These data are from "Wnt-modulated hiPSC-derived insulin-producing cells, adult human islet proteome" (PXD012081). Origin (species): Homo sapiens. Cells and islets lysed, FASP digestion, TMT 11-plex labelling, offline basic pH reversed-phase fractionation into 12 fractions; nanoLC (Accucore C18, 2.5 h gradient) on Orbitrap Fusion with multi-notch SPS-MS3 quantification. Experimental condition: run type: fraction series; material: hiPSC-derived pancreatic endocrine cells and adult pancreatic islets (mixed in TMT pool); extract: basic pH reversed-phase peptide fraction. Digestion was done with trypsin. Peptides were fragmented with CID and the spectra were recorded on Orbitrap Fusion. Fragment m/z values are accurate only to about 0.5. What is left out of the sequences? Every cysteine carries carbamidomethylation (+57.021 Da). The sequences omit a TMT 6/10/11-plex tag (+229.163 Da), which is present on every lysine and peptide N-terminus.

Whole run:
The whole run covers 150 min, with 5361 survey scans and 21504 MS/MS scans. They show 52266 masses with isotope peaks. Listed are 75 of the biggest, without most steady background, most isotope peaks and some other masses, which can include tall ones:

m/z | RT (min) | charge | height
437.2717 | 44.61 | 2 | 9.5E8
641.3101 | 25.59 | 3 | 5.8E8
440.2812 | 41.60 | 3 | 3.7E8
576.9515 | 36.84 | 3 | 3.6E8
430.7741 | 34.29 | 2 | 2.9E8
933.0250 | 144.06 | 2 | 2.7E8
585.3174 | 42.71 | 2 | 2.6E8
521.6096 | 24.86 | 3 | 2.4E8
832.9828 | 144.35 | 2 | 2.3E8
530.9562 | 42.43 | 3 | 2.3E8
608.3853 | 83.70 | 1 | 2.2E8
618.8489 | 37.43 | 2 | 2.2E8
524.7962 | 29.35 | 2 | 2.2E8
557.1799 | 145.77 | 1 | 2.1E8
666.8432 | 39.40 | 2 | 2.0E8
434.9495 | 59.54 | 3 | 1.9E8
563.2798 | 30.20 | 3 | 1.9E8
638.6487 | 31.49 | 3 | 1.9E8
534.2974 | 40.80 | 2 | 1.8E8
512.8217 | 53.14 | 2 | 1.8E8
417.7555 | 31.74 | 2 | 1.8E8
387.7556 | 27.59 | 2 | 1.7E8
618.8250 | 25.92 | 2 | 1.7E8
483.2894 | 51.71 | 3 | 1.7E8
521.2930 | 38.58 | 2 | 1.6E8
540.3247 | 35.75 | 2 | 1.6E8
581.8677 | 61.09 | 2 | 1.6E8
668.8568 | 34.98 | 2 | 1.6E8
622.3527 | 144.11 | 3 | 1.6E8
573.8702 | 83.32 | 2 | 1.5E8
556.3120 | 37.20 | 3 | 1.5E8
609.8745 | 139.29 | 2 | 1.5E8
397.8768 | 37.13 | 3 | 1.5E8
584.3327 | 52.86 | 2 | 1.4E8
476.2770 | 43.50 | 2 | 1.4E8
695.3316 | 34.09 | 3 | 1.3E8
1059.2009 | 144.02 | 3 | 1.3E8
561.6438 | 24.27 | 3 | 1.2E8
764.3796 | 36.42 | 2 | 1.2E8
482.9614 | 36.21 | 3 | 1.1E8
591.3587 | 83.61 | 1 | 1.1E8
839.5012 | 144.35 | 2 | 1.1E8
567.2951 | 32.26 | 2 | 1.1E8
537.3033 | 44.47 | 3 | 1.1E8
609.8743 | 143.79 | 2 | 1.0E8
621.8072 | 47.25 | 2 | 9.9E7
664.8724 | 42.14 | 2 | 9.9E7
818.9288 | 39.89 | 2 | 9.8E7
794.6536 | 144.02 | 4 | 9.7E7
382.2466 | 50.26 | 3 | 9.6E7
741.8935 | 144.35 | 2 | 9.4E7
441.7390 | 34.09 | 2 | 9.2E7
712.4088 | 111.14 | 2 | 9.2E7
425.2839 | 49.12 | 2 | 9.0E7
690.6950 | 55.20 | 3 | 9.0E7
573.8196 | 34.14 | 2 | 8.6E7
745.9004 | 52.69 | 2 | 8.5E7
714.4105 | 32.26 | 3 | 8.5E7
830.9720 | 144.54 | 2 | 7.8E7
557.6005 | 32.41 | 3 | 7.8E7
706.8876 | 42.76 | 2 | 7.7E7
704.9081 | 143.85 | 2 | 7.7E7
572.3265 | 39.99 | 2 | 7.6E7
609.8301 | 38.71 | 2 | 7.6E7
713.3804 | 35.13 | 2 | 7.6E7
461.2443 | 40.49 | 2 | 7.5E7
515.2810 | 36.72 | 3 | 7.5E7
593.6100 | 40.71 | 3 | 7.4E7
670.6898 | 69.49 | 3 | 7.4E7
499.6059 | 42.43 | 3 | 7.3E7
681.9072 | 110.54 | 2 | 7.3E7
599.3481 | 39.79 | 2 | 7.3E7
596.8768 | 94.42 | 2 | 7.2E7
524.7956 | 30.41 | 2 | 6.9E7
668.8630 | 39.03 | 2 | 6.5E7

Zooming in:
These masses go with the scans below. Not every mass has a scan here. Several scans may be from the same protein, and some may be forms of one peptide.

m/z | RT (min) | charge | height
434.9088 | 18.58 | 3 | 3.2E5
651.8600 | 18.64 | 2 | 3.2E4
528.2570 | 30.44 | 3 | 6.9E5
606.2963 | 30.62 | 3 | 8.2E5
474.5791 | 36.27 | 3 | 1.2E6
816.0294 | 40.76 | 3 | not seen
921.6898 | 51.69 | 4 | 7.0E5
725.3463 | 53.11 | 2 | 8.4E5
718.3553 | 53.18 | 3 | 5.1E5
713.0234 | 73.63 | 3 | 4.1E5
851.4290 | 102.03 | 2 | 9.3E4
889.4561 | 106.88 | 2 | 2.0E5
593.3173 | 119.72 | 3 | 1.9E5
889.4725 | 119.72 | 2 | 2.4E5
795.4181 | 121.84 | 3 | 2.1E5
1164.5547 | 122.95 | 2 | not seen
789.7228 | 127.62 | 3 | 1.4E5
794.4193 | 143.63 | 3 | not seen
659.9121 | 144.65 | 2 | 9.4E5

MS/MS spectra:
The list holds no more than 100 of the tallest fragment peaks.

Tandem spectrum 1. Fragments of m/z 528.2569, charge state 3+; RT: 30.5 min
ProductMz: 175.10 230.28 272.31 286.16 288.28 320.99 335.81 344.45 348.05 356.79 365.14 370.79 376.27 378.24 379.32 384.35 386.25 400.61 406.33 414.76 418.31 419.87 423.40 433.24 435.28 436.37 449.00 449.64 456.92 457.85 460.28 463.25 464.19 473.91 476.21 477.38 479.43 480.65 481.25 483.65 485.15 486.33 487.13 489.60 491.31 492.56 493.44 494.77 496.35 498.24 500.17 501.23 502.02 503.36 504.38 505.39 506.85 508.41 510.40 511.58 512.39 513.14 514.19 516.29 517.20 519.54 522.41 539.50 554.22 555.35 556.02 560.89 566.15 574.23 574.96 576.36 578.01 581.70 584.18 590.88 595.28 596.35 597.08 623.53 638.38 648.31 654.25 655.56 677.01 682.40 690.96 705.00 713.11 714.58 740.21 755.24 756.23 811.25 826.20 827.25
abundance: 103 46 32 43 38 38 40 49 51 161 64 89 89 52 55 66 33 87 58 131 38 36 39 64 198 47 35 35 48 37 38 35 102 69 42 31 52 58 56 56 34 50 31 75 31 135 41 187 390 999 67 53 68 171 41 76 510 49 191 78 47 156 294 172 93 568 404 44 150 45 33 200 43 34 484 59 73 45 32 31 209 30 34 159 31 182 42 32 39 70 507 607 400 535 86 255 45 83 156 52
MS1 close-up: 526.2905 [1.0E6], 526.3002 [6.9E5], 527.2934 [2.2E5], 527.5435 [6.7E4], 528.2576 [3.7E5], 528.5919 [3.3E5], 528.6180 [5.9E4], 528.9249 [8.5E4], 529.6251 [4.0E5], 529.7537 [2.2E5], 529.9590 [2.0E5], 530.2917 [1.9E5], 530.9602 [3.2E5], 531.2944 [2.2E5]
Leading candidate: RQGWACCPYR
Match confidence: secure
Source protein: Progranulin (GRN, P28799)
Peaks accounted for: 175.10 = y(1); 386.25 = b(1); 414.76 = b(5)^2; 435.28 = y(3); 436.37 = y(3) isotope; 494.77 = b(6)^2; 496.35 = b(2)-18; 506.85 = y(7)^2; 514.19 = b(2); 522.41 = p-18^3; 554.22 = b(3)-17; 555.35 = b(3)-17 isotope; 574.96 = b(7)^2; 595.28 = y(4); 596.35 = y(4) isotope; 623.53 = b(8)^2; 705.00 = b(9)^2; 755.24 = y(5); 756.23 = y(5) isotope; 826.20 = y(6); 827.25 = y(6) isotope

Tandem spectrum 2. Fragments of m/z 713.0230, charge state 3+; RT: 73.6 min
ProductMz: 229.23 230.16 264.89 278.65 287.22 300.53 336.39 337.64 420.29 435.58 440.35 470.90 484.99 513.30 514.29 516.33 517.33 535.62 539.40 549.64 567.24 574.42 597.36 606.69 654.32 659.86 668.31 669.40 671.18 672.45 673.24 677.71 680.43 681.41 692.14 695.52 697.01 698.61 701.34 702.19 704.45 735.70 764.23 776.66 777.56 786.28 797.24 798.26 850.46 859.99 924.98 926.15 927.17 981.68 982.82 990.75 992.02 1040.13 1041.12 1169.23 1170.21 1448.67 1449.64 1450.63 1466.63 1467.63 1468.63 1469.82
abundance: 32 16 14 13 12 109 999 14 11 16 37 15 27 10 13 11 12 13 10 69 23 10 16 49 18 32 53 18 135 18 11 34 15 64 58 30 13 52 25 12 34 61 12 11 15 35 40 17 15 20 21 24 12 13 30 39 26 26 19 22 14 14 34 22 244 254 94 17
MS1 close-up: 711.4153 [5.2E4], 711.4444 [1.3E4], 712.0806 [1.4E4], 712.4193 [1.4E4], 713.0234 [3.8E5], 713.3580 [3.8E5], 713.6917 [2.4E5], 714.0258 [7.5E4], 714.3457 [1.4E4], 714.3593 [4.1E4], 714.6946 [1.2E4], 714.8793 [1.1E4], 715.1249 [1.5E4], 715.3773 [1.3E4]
Leading candidate: ARVDPTVENEETFMNR
Match confidence: secure
Source protein: Mortality factor 4-like protein 1 (MORF4L1, Q9UBU8)
Peaks accounted for: 229.23 = b(2)^2; 336.39 = b(4)^2; 440.35 = b(2)-17; 484.99 = b(7)^2; 549.64 = b(8)^2; 567.24 = y(4); 668.31 = y(5); 669.40 = y(5) isotope; 671.18 = b(10)^2 or b(4); 735.70 = b(11)^2; 797.24 = y(6); 798.26 = y(6) isotope; 924.98 = b(14)^2; 926.15 = y(7); 927.17 = y(7) isotope; 1169.23 = y(9); 1170.21 = y(9) isotope; 1449.64 = y(12)-17; 1450.63 = y(12)-17 isotope; 1466.63 = y(12); 1467.63 = y(12) isotope

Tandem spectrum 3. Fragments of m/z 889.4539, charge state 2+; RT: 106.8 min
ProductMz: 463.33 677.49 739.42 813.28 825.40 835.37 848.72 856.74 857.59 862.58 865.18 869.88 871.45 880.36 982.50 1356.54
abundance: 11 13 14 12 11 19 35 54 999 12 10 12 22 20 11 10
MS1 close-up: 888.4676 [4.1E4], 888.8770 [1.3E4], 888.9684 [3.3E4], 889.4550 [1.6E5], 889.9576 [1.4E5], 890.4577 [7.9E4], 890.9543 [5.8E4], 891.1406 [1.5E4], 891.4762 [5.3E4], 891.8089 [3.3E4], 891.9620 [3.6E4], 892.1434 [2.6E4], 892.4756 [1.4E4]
Leading candidate: QCMM(ox)FSATLSK
Match confidence: uncertain
Alternatives: QCM(ox)MFSATLSK (uncertain)
The peaks do not settle the modification site.
Source protein: ATP-dependent RNA helicase DDX39A (DDX39A, O00148)
Fragments explained for the leading candidate: 463.33 = y(2); 677.49 = y(4); 880.36 = p-18^2

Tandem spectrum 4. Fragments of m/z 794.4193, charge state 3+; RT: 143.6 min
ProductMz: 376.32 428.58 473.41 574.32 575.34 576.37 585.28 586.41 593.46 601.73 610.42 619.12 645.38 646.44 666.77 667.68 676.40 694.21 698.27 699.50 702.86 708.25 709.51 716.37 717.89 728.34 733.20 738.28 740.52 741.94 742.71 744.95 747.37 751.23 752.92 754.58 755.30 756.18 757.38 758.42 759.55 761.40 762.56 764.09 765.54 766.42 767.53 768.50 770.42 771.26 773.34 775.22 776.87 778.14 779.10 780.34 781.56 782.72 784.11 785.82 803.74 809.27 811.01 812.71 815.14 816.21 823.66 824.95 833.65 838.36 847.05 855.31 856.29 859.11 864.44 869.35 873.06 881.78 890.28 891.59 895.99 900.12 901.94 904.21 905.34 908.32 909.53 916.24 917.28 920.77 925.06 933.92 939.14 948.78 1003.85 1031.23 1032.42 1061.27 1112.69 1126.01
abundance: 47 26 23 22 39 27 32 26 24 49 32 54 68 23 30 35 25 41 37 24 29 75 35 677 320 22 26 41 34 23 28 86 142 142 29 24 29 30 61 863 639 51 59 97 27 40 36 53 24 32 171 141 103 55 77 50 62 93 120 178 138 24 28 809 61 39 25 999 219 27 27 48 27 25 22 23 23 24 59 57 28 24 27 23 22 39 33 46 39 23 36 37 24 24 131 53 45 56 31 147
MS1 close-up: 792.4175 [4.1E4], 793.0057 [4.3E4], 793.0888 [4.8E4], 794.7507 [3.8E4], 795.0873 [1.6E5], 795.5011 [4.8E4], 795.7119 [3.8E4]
Leading candidate: NTEALPPPTSLDTVPSRDEL
Match confidence: secure
Source protein: Procollagen galactosyltransferase 2 (COLGALT2, Q8IYK4)
Peaks accounted for: 574.32 = b(3); 645.38 = b(4); 646.44 = b(4) isotope; 716.37 = y(6); 758.42 = b(5); 764.09 = y(14)^2; 775.22 = b(13)-18^2; 784.11 = b(13)^2; 803.74 = y(15)-18^2 or y(15)-17^2; 812.71 = y(15)^2; 833.65 = b(14)^2; 1003.85 = b(17)^2; 1126.01 = b(19)^2

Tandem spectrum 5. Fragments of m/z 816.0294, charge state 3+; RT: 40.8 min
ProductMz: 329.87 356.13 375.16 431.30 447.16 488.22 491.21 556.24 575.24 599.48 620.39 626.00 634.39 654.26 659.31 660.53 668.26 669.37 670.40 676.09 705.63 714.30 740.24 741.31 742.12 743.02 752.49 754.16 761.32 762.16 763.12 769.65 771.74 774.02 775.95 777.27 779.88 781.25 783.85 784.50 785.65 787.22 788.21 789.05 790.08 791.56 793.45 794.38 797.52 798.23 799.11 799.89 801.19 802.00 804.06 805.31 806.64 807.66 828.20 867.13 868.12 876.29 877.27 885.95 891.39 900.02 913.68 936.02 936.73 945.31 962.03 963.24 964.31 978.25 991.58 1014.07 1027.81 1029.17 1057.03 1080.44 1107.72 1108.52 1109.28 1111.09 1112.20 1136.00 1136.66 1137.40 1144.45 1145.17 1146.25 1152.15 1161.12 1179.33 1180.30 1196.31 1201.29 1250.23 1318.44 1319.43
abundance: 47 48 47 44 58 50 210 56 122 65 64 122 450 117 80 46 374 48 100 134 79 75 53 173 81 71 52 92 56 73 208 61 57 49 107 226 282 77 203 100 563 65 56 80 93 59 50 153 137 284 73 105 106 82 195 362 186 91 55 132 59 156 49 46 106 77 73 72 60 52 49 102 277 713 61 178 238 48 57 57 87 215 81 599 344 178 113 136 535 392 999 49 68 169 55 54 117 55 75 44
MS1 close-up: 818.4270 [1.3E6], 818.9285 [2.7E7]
Leading candidate: GCQTEASSERPFSCEVCGR
Match confidence: secure
Source protein: Zinc finger protein 646 (ZNF646, O15015)
Peaks accounted for: 447.16 = b(2); 491.21 = y(4); 556.24 = y(9)^2; 575.24 = b(3); 634.39 = y(10)^2; 668.26 = b(10)^2; 676.09 = b(4); 762.16 = y(6)-18; 763.12 = y(6)-17; 779.88 = y(6); 785.65 = y(13)^2; 787.22 = b(5)-18; 790.08 = b(12)^2; 805.31 = b(5); 867.13 = y(7); 868.12 = y(7) isotope; 876.29 = b(6); 877.27 = b(6) isotope; 885.95 = y(15)^2; 913.68 = b(14)^2; 963.24 = b(7); 978.25 = b(15)^2; 1014.07 = y(8); 1027.81 = b(16)^2; 1080.44 = y(18)^2; 1107.72 = b(17)^2; 1111.09 = y(9); 1112.20 = y(9) isotope; 1136.66 = b(18)^2; 1179.33 = b(9); 1180.30 = b(9) isotope

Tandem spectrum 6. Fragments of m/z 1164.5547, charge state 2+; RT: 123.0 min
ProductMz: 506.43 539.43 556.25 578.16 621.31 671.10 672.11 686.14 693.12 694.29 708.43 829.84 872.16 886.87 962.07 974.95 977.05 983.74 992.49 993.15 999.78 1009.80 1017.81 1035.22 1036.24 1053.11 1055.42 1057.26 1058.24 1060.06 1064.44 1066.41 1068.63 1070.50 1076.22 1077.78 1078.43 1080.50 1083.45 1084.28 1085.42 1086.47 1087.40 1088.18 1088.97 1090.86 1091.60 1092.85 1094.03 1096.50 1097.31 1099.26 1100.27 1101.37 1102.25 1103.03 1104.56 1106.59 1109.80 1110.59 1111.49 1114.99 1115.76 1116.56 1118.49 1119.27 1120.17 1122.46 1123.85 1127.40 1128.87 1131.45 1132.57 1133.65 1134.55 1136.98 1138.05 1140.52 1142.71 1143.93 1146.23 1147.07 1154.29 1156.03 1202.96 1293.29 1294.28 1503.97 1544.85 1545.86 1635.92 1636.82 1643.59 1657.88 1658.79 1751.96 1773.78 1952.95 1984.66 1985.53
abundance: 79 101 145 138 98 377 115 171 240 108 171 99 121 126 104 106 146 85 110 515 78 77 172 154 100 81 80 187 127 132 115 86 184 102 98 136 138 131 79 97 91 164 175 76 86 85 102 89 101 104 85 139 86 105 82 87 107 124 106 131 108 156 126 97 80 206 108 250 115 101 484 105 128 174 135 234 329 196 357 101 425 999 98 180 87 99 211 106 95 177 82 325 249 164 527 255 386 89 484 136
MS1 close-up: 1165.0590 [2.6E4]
Leading candidate: NPDDITQEEYGEFYK and a sodium ion in place of a proton (+21.982 Da), position not fixed by the fragments
Match confidence: probable
Source protein: Heat shock protein HSP 90-beta (HSP90AB1, P08238)
Peaks accounted for: 556.25 = b(3); 671.10 = b(4); 672.11 = b(4) isotope; 686.14 = y(3); 872.16 = y(5); 886.87 = y(12)^2; 993.15 = y(14)^2; 1035.22 = y(6); 1036.24 = y(6) isotope; 1293.29 = b(9); 1984.66 = y(14); 1985.53 = y(14) isotope

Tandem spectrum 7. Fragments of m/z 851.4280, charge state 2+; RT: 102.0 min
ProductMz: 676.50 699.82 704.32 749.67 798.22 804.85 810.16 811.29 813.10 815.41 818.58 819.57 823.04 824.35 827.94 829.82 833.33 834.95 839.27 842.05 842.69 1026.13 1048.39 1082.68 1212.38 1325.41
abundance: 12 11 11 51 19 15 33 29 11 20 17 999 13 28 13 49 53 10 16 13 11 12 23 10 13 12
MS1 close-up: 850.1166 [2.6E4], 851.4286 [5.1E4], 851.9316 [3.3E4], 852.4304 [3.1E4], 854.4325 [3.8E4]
Leading candidate: M(ox)IGENSGLVSYMR
Match confidence: probable
Source protein: EPM2A-interacting protein 1 (EPM2AIP1, Q7L775)
Peaks accounted for: none made

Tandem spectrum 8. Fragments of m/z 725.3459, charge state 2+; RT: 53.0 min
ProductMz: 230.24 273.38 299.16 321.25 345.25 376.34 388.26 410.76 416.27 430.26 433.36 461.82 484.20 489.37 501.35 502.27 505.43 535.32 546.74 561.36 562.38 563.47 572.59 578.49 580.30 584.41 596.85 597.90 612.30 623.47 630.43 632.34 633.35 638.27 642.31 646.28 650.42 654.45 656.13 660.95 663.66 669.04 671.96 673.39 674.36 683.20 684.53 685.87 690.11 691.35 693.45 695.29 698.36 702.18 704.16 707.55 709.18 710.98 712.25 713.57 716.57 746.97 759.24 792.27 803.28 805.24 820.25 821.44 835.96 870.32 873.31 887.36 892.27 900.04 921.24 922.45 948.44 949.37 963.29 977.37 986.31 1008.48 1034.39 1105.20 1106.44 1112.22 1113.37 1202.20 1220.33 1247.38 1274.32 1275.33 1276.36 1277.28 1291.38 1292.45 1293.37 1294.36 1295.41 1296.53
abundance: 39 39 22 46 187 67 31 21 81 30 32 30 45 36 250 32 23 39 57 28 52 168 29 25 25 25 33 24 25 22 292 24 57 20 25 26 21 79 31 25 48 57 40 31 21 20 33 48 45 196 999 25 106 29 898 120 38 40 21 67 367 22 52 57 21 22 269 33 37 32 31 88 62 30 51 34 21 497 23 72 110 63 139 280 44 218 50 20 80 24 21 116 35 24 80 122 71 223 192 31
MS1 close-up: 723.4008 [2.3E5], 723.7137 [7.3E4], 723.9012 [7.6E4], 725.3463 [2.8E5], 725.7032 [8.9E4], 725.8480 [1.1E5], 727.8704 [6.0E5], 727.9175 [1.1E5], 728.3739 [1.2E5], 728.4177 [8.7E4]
Leading candidate: DAFQEEYYR
Match confidence: secure
Source protein: 1-acyl-sn-glycerol-3-phosphate acyltransferase delta (AGPAT4, Q9NRZ5)
Peaks accounted for: 345.25 = b(1); 388.26 = a(2); 416.27 = b(2); 484.20 = y(3)-17; 501.35 = y(3); 502.27 = y(3) isotope; 535.32 = a(3); 563.47 = b(3); 612.30 = y(4)-18; 630.43 = y(4); 673.39 = b(4)-18; 691.35 = b(4); 716.57 = p-18^2; 759.24 = y(5); 803.28 = b(5)-17; 820.25 = b(5); 821.44 = b(5) isotope; 870.32 = y(6)-17; 887.36 = y(6); 949.37 = b(6); 1034.39 = y(7); 1105.20 = y(8); 1275.33 = b(8); 1276.36 = b(8) isotope

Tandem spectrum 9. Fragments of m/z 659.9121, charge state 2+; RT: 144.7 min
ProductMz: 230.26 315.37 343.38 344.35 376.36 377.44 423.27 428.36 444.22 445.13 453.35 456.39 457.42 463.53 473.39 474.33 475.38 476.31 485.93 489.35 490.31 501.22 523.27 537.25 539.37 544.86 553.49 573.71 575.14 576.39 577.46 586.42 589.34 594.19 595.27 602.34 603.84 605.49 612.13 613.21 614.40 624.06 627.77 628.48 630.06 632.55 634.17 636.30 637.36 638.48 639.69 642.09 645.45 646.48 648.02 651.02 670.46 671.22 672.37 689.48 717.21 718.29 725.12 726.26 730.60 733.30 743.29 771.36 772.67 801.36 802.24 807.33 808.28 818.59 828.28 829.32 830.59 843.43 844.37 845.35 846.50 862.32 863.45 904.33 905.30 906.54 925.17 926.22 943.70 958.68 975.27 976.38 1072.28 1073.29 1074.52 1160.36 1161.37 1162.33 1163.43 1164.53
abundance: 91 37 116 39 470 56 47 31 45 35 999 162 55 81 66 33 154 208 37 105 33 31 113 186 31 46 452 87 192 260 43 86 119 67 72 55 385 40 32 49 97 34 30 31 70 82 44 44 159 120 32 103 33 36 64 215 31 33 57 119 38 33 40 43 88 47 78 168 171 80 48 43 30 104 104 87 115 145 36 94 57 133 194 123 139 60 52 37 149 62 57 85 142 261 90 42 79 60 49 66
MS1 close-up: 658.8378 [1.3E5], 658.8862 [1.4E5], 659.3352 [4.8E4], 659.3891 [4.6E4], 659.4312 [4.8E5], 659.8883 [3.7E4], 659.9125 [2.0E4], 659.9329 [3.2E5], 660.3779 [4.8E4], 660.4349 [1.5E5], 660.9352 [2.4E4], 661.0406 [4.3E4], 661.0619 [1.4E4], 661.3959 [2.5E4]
Leading candidate: MDLAGLLK
Match confidence: probable
Source protein: 1-acyl-sn-glycerol-3-phosphate acyltransferase delta (AGPAT4, Q9NRZ5)
Peaks accounted for: 376.36 = y(1); 377.44 = y(1) isotope; 476.31 = b(2); 489.35 = y(2); 490.31 = y(2) isotope; 589.34 = b(3); 651.02 = p-18^2; 689.48 = a(5); 730.60 = y(5); 830.59 = b(6); 943.70 = b(7); 958.68 = y(7)

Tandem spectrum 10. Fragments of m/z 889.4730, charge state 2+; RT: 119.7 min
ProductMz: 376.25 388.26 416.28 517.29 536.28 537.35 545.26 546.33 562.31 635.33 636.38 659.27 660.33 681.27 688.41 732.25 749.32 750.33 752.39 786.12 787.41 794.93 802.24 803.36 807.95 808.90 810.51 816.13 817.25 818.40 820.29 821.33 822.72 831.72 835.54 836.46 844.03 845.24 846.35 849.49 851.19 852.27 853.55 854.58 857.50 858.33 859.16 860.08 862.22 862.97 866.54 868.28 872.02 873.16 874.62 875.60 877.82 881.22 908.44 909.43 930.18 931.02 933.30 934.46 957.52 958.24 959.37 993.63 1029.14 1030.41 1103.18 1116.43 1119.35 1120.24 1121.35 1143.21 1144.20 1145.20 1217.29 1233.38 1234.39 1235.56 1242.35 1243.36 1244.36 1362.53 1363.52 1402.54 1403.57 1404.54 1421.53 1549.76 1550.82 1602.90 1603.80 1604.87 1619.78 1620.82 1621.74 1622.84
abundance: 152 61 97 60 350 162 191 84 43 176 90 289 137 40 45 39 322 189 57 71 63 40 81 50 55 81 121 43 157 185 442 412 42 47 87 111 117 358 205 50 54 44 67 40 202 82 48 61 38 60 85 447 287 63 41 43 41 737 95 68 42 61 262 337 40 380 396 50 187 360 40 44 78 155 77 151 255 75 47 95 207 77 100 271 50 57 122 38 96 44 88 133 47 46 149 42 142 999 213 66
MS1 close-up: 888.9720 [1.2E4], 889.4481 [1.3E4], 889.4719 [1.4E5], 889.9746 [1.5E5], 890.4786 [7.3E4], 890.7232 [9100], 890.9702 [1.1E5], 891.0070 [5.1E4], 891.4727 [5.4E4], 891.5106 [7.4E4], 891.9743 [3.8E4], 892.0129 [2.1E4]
Leading candidate: GEENWLANVCK
Match confidence: secure
Source protein: Pancreatic triacylglycerol lipase (PNLIP, P16233)
Peaks accounted for: 376.25 = y(1); 388.26 = a(2); 416.28 = b(2); 517.29 = a(3); 536.28 = y(2); 537.35 = y(2) isotope; 545.26 = b(3); 546.33 = b(3) isotope; 635.33 = y(3); 636.38 = y(3) isotope; 659.27 = b(4); 660.33 = b(4) isotope; 732.25 = y(4)-17; 749.32 = y(4); 750.33 = y(4) isotope; 817.25 = a(5); 820.29 = y(5); 845.24 = b(5); 846.35 = b(5) isotope; 881.22 = p-17^2; 933.30 = y(6); 958.24 = b(6); 1029.14 = b(7); 1119.35 = y(7); 1143.21 = b(8); 1233.38 = y(8); 1242.35 = b(9); 1362.53 = y(9); 1402.54 = b(10)

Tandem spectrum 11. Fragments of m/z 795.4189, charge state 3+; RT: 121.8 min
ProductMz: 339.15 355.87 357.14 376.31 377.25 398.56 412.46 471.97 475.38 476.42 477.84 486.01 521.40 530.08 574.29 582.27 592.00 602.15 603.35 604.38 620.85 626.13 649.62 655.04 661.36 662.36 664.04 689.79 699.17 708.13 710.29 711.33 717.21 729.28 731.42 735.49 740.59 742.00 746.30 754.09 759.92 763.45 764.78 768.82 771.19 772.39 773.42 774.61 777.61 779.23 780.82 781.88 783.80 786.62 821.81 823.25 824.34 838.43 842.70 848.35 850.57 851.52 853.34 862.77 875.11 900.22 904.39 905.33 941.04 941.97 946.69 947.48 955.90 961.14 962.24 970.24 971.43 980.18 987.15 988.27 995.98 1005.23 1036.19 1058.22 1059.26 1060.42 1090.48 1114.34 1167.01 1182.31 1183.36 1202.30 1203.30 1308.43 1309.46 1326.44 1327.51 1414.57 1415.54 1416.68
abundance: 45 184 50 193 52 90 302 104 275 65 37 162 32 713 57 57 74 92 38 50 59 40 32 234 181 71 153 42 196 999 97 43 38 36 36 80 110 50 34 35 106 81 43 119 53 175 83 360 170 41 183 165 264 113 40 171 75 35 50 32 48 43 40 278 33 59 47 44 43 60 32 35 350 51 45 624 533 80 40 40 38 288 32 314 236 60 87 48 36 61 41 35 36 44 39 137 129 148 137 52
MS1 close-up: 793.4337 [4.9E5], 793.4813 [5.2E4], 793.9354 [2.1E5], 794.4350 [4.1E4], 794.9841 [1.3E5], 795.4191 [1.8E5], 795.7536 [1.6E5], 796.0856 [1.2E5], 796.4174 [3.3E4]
Leading candidate: HSQQLFPDGSPGDQWVK
Match confidence: secure
Source protein: m7GpppN-mRNA hydrolase (DCP2, Q8IU60)
Peaks accounted for: 339.15 = a(1); 355.87 = b(4)^2; 376.31 = y(1); 377.25 = y(1) isotope; 412.46 = b(5)^2; 475.38 = y(2); 476.42 = y(2) isotope; 486.01 = b(6)^2; 530.08 = y(7)^2; 582.27 = b(3); 602.15 = y(9)^2; 661.36 = y(3); 662.36 = y(3) isotope; 664.04 = b(10)^2; 708.13 = y(11)^2; 710.29 = b(4); 711.33 = b(4) isotope; 740.59 = b(12)^2; 772.39 = y(4)-17 or y(12)-18^2; 823.25 = b(5); 824.34 = b(5) isotope; 862.77 = b(14)^2; 904.39 = y(5); 955.90 = b(15)^2; 970.24 = b(6); 1005.23 = b(16)^2; 1058.22 = y(7); 1059.26 = y(7) isotope; 1326.44 = b(10); 1327.51 = b(10) isotope; 1414.57 = y(11); 1415.54 = y(11) isotope

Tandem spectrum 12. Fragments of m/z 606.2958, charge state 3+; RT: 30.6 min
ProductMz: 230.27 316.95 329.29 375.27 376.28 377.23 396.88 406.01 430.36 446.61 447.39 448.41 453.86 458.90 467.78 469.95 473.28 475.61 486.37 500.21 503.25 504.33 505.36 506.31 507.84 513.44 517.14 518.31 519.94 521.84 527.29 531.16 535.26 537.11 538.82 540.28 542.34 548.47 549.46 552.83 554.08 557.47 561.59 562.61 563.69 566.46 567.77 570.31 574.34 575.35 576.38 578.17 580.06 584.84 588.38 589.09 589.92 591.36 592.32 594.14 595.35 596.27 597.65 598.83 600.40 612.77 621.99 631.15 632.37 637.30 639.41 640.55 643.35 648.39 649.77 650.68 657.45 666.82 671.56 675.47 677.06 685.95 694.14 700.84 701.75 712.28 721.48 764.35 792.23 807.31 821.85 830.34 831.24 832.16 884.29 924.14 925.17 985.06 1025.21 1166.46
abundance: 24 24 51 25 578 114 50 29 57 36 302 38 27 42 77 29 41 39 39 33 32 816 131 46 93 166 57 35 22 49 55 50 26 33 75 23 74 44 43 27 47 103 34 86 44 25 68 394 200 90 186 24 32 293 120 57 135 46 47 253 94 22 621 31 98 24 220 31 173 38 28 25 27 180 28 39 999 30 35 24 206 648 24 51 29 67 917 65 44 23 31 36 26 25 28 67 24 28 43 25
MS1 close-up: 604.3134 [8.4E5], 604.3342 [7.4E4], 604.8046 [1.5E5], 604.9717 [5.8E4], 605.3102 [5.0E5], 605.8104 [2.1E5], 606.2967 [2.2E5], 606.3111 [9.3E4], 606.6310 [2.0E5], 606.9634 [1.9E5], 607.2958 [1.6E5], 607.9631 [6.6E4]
Leading candidate: VTSCSCTCGAGAK
Match confidence: secure
Source protein: Zinc finger SWIM domain-containing protein 8 (ZSWIM8, A7E2V4)
Peaks accounted for: 329.29 = b(1); 376.28 = y(1); 377.23 = y(1) isotope; 447.39 = y(2) or y(7)^2; 486.37 = y(3)-18; 504.33 = y(3); 505.36 = y(3) isotope; 513.44 = b(7)^2; 527.29 = y(8)^2; 575.35 = y(4); 600.40 = p-18^3; 621.99 = b(9)^2; 632.37 = y(5); 648.39 = b(10)-18^2; 657.45 = b(10)^2; 677.06 = b(11)-18^2; 685.95 = b(11)^2; 721.48 = b(12)^2; 764.35 = b(5)

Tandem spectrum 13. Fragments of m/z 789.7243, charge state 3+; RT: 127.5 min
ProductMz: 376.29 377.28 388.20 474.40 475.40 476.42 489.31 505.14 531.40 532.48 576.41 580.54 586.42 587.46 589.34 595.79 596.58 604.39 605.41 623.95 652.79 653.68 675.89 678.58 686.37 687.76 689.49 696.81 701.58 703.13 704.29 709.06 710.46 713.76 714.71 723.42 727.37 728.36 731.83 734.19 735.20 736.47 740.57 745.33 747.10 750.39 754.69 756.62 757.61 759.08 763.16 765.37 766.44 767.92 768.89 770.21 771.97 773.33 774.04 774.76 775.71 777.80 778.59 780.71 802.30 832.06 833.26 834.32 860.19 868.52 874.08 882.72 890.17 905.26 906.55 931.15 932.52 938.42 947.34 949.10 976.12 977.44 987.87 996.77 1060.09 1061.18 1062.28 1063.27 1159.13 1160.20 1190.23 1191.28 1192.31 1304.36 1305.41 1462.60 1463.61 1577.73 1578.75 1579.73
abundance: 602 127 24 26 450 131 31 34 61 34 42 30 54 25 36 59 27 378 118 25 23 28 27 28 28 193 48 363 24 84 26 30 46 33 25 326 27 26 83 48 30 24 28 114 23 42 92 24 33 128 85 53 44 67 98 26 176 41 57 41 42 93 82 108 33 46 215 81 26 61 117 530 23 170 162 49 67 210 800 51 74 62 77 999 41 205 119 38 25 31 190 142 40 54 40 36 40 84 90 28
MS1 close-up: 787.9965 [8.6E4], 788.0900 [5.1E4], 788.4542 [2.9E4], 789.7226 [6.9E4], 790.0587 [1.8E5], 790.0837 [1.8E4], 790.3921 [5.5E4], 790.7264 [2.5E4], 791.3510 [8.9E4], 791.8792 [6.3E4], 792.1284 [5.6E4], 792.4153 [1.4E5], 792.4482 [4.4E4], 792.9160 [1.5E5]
Leading candidate: TCNEVDLENSADWEVK
Match confidence: secure
Source protein: Rho GTPase-activating protein 10 (ARHGAP10, A1A4S6)
Peaks accounted for: 376.29 = y(1); 377.28 = y(1) isotope; 475.40 = y(2); 476.42 = y(2) isotope; 589.34 = y(8)^2; 595.79 = b(8)^2; 604.39 = y(3); 605.41 = y(3) isotope; 652.79 = b(9)^2; 696.81 = b(10)^2; 710.46 = y(10)^2; 731.83 = b(11)^2; 734.19 = b(4); 735.20 = b(4) isotope; 759.08 = y(11)-18^2; 767.92 = y(11)^2; 833.26 = b(5); 834.32 = b(5) isotope; 882.72 = b(13)^2; 905.26 = y(5); 947.34 = b(14)^2; 996.77 = b(15)^2; 1462.60 = b(11); 1463.61 = b(11) isotope; 1577.73 = b(12); 1578.75 = b(12) isotope

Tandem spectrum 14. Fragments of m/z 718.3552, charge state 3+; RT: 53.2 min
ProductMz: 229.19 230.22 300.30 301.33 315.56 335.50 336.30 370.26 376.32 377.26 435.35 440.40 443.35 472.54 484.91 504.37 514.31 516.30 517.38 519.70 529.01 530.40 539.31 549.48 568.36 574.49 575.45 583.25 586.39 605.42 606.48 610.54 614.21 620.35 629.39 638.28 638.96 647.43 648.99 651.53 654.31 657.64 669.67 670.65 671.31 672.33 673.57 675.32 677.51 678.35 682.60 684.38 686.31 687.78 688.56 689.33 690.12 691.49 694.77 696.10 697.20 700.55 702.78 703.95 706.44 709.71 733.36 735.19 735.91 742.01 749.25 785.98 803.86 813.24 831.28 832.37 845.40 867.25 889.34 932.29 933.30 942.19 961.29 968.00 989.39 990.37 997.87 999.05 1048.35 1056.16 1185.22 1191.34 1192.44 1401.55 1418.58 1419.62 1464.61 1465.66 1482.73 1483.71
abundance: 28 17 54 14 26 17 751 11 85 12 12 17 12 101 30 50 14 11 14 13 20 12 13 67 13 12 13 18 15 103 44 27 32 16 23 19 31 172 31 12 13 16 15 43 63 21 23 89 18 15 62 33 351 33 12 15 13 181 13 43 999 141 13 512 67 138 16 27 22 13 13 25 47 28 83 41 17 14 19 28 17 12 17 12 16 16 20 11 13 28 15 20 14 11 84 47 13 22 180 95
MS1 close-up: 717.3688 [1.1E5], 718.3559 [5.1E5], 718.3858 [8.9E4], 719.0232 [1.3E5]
Against scan 2, this peptide measures about 16.00 Da heavier. Recurring here: that scan's b(2)^2, b(4)^2, b(7)^2 and b(8)^2. Shifted by that mass: scan 2's y(5) to 684.38, y(6) to 813.24, y(12) to 1482.73.
Leading candidate: ARVDPTVENEETFM(ox)NR
Match confidence: secure
Source protein: Mortality factor 4-like protein 1 (MORF4L1, Q9UBU8)
Peaks accounted for: 229.19 = b(2)^2; 336.30 = b(4)^2; 484.91 = b(7)^2; 549.48 = b(8)^2; 671.31 = b(4); 672.33 = b(4) isotope; 684.38 = y(5); 785.98 = b(12)^2; 813.24 = y(6); 1465.66 = y(12)-17; 1482.73 = y(12); 1483.71 = y(12) isotope

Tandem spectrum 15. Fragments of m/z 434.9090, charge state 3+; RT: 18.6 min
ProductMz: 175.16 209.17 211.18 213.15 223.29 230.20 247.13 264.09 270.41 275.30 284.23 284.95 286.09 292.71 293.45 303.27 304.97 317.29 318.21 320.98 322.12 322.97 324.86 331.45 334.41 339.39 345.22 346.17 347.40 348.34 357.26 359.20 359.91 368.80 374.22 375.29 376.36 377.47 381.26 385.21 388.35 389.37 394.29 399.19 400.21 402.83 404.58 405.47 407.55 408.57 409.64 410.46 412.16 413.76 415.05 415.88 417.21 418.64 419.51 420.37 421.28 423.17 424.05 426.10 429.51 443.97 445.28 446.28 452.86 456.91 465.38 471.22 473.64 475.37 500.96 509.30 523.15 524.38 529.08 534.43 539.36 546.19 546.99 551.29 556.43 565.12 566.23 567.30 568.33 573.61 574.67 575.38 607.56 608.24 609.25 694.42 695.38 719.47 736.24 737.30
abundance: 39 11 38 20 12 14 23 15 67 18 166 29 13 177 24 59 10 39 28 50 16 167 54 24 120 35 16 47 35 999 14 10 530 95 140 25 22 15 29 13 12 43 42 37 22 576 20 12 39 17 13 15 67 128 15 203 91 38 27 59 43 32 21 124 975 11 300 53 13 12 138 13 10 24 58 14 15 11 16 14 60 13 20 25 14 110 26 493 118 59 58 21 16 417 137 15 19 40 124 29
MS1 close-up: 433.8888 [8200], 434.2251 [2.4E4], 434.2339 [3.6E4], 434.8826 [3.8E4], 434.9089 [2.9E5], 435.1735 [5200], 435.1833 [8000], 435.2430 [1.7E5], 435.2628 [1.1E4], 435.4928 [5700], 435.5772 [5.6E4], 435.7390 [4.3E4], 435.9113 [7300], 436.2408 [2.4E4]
Leading candidate: SLHQYAAQR
Match confidence: secure
Source protein: Dymeclin (DYM, Q7RTS9)
Peaks accounted for: 175.16 = y(1); 284.23 = b(3)^2; 348.34 = b(4)^2; 368.80 = y(6)^2; 374.22 = y(3); 375.29 = y(3) isotope; 445.28 = y(4); 446.28 = y(4) isotope; 465.38 = b(6)^2; 539.36 = a(3); 565.12 = b(8)^2; 567.30 = b(3); 568.33 = b(3) isotope; 608.24 = y(5); 609.25 = y(5) isotope; 736.24 = y(6); 737.30 = y(6) isotope

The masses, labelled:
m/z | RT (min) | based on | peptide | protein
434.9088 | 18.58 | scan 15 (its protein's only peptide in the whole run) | SLHQYAAQR | DYM (rests on one peptide)
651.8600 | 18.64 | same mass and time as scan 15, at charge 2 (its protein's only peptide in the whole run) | SLHQYAAQR | DYM (rests on one peptide)
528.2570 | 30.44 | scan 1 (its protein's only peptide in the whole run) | RQGWACCPYR | GRN (rests on one peptide)
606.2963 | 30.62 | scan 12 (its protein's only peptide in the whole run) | VTSCSCTCGAGAK | ZSWIM8 (rests on one peptide)
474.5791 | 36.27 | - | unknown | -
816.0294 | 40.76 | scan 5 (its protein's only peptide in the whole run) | GCQTEASSERPFSCEVCGR | ZNF646 (rests on one peptide)
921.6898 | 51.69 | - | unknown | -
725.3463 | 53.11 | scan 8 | DAFQEEYYR | AGPAT4
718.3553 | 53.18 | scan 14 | ARVDPTVENEETFM(ox)NR | MORF4L1
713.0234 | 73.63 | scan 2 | ARVDPTVENEETFMNR | MORF4L1
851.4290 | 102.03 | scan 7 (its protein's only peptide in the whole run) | M(ox)IGENSGLVSYMR | EPM2AIP1 (rests on one peptide)
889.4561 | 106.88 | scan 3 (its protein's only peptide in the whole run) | QCMM(ox)FSATLSK (site uncertain) | DDX39A (rests on one peptide)
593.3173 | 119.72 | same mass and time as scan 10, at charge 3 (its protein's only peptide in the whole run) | GEENWLANVCK | PNLIP (rests on one peptide)
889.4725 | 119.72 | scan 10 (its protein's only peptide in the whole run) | GEENWLANVCK | PNLIP (rests on one peptide)
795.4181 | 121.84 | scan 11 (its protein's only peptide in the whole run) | HSQQLFPDGSPGDQWVK | DCP2 (rests on one peptide)
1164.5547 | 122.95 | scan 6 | NPDDITQEEYGEFYK and a sodium ion in place of a proton (+21.982 Da), position not fixed by the fragments | HSP90AB1
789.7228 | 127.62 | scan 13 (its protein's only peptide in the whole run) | TCNEVDLENSADWEVK | ARHGAP10 (rests on one peptide)
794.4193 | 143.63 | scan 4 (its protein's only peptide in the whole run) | NTEALPPPTSLDTVPSRDEL | COLGALT2 (rests on one peptide)
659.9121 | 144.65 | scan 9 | MDLAGLLK | AGPAT4

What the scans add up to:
- Scans 8 and 9: 2 peptides of 1-acyl-sn-glycerol-3-phosphate acyltransferase delta (AGPAT4, Q9NRZ5). These scans cover residues 1-8 and 282-290 of its 378 residues.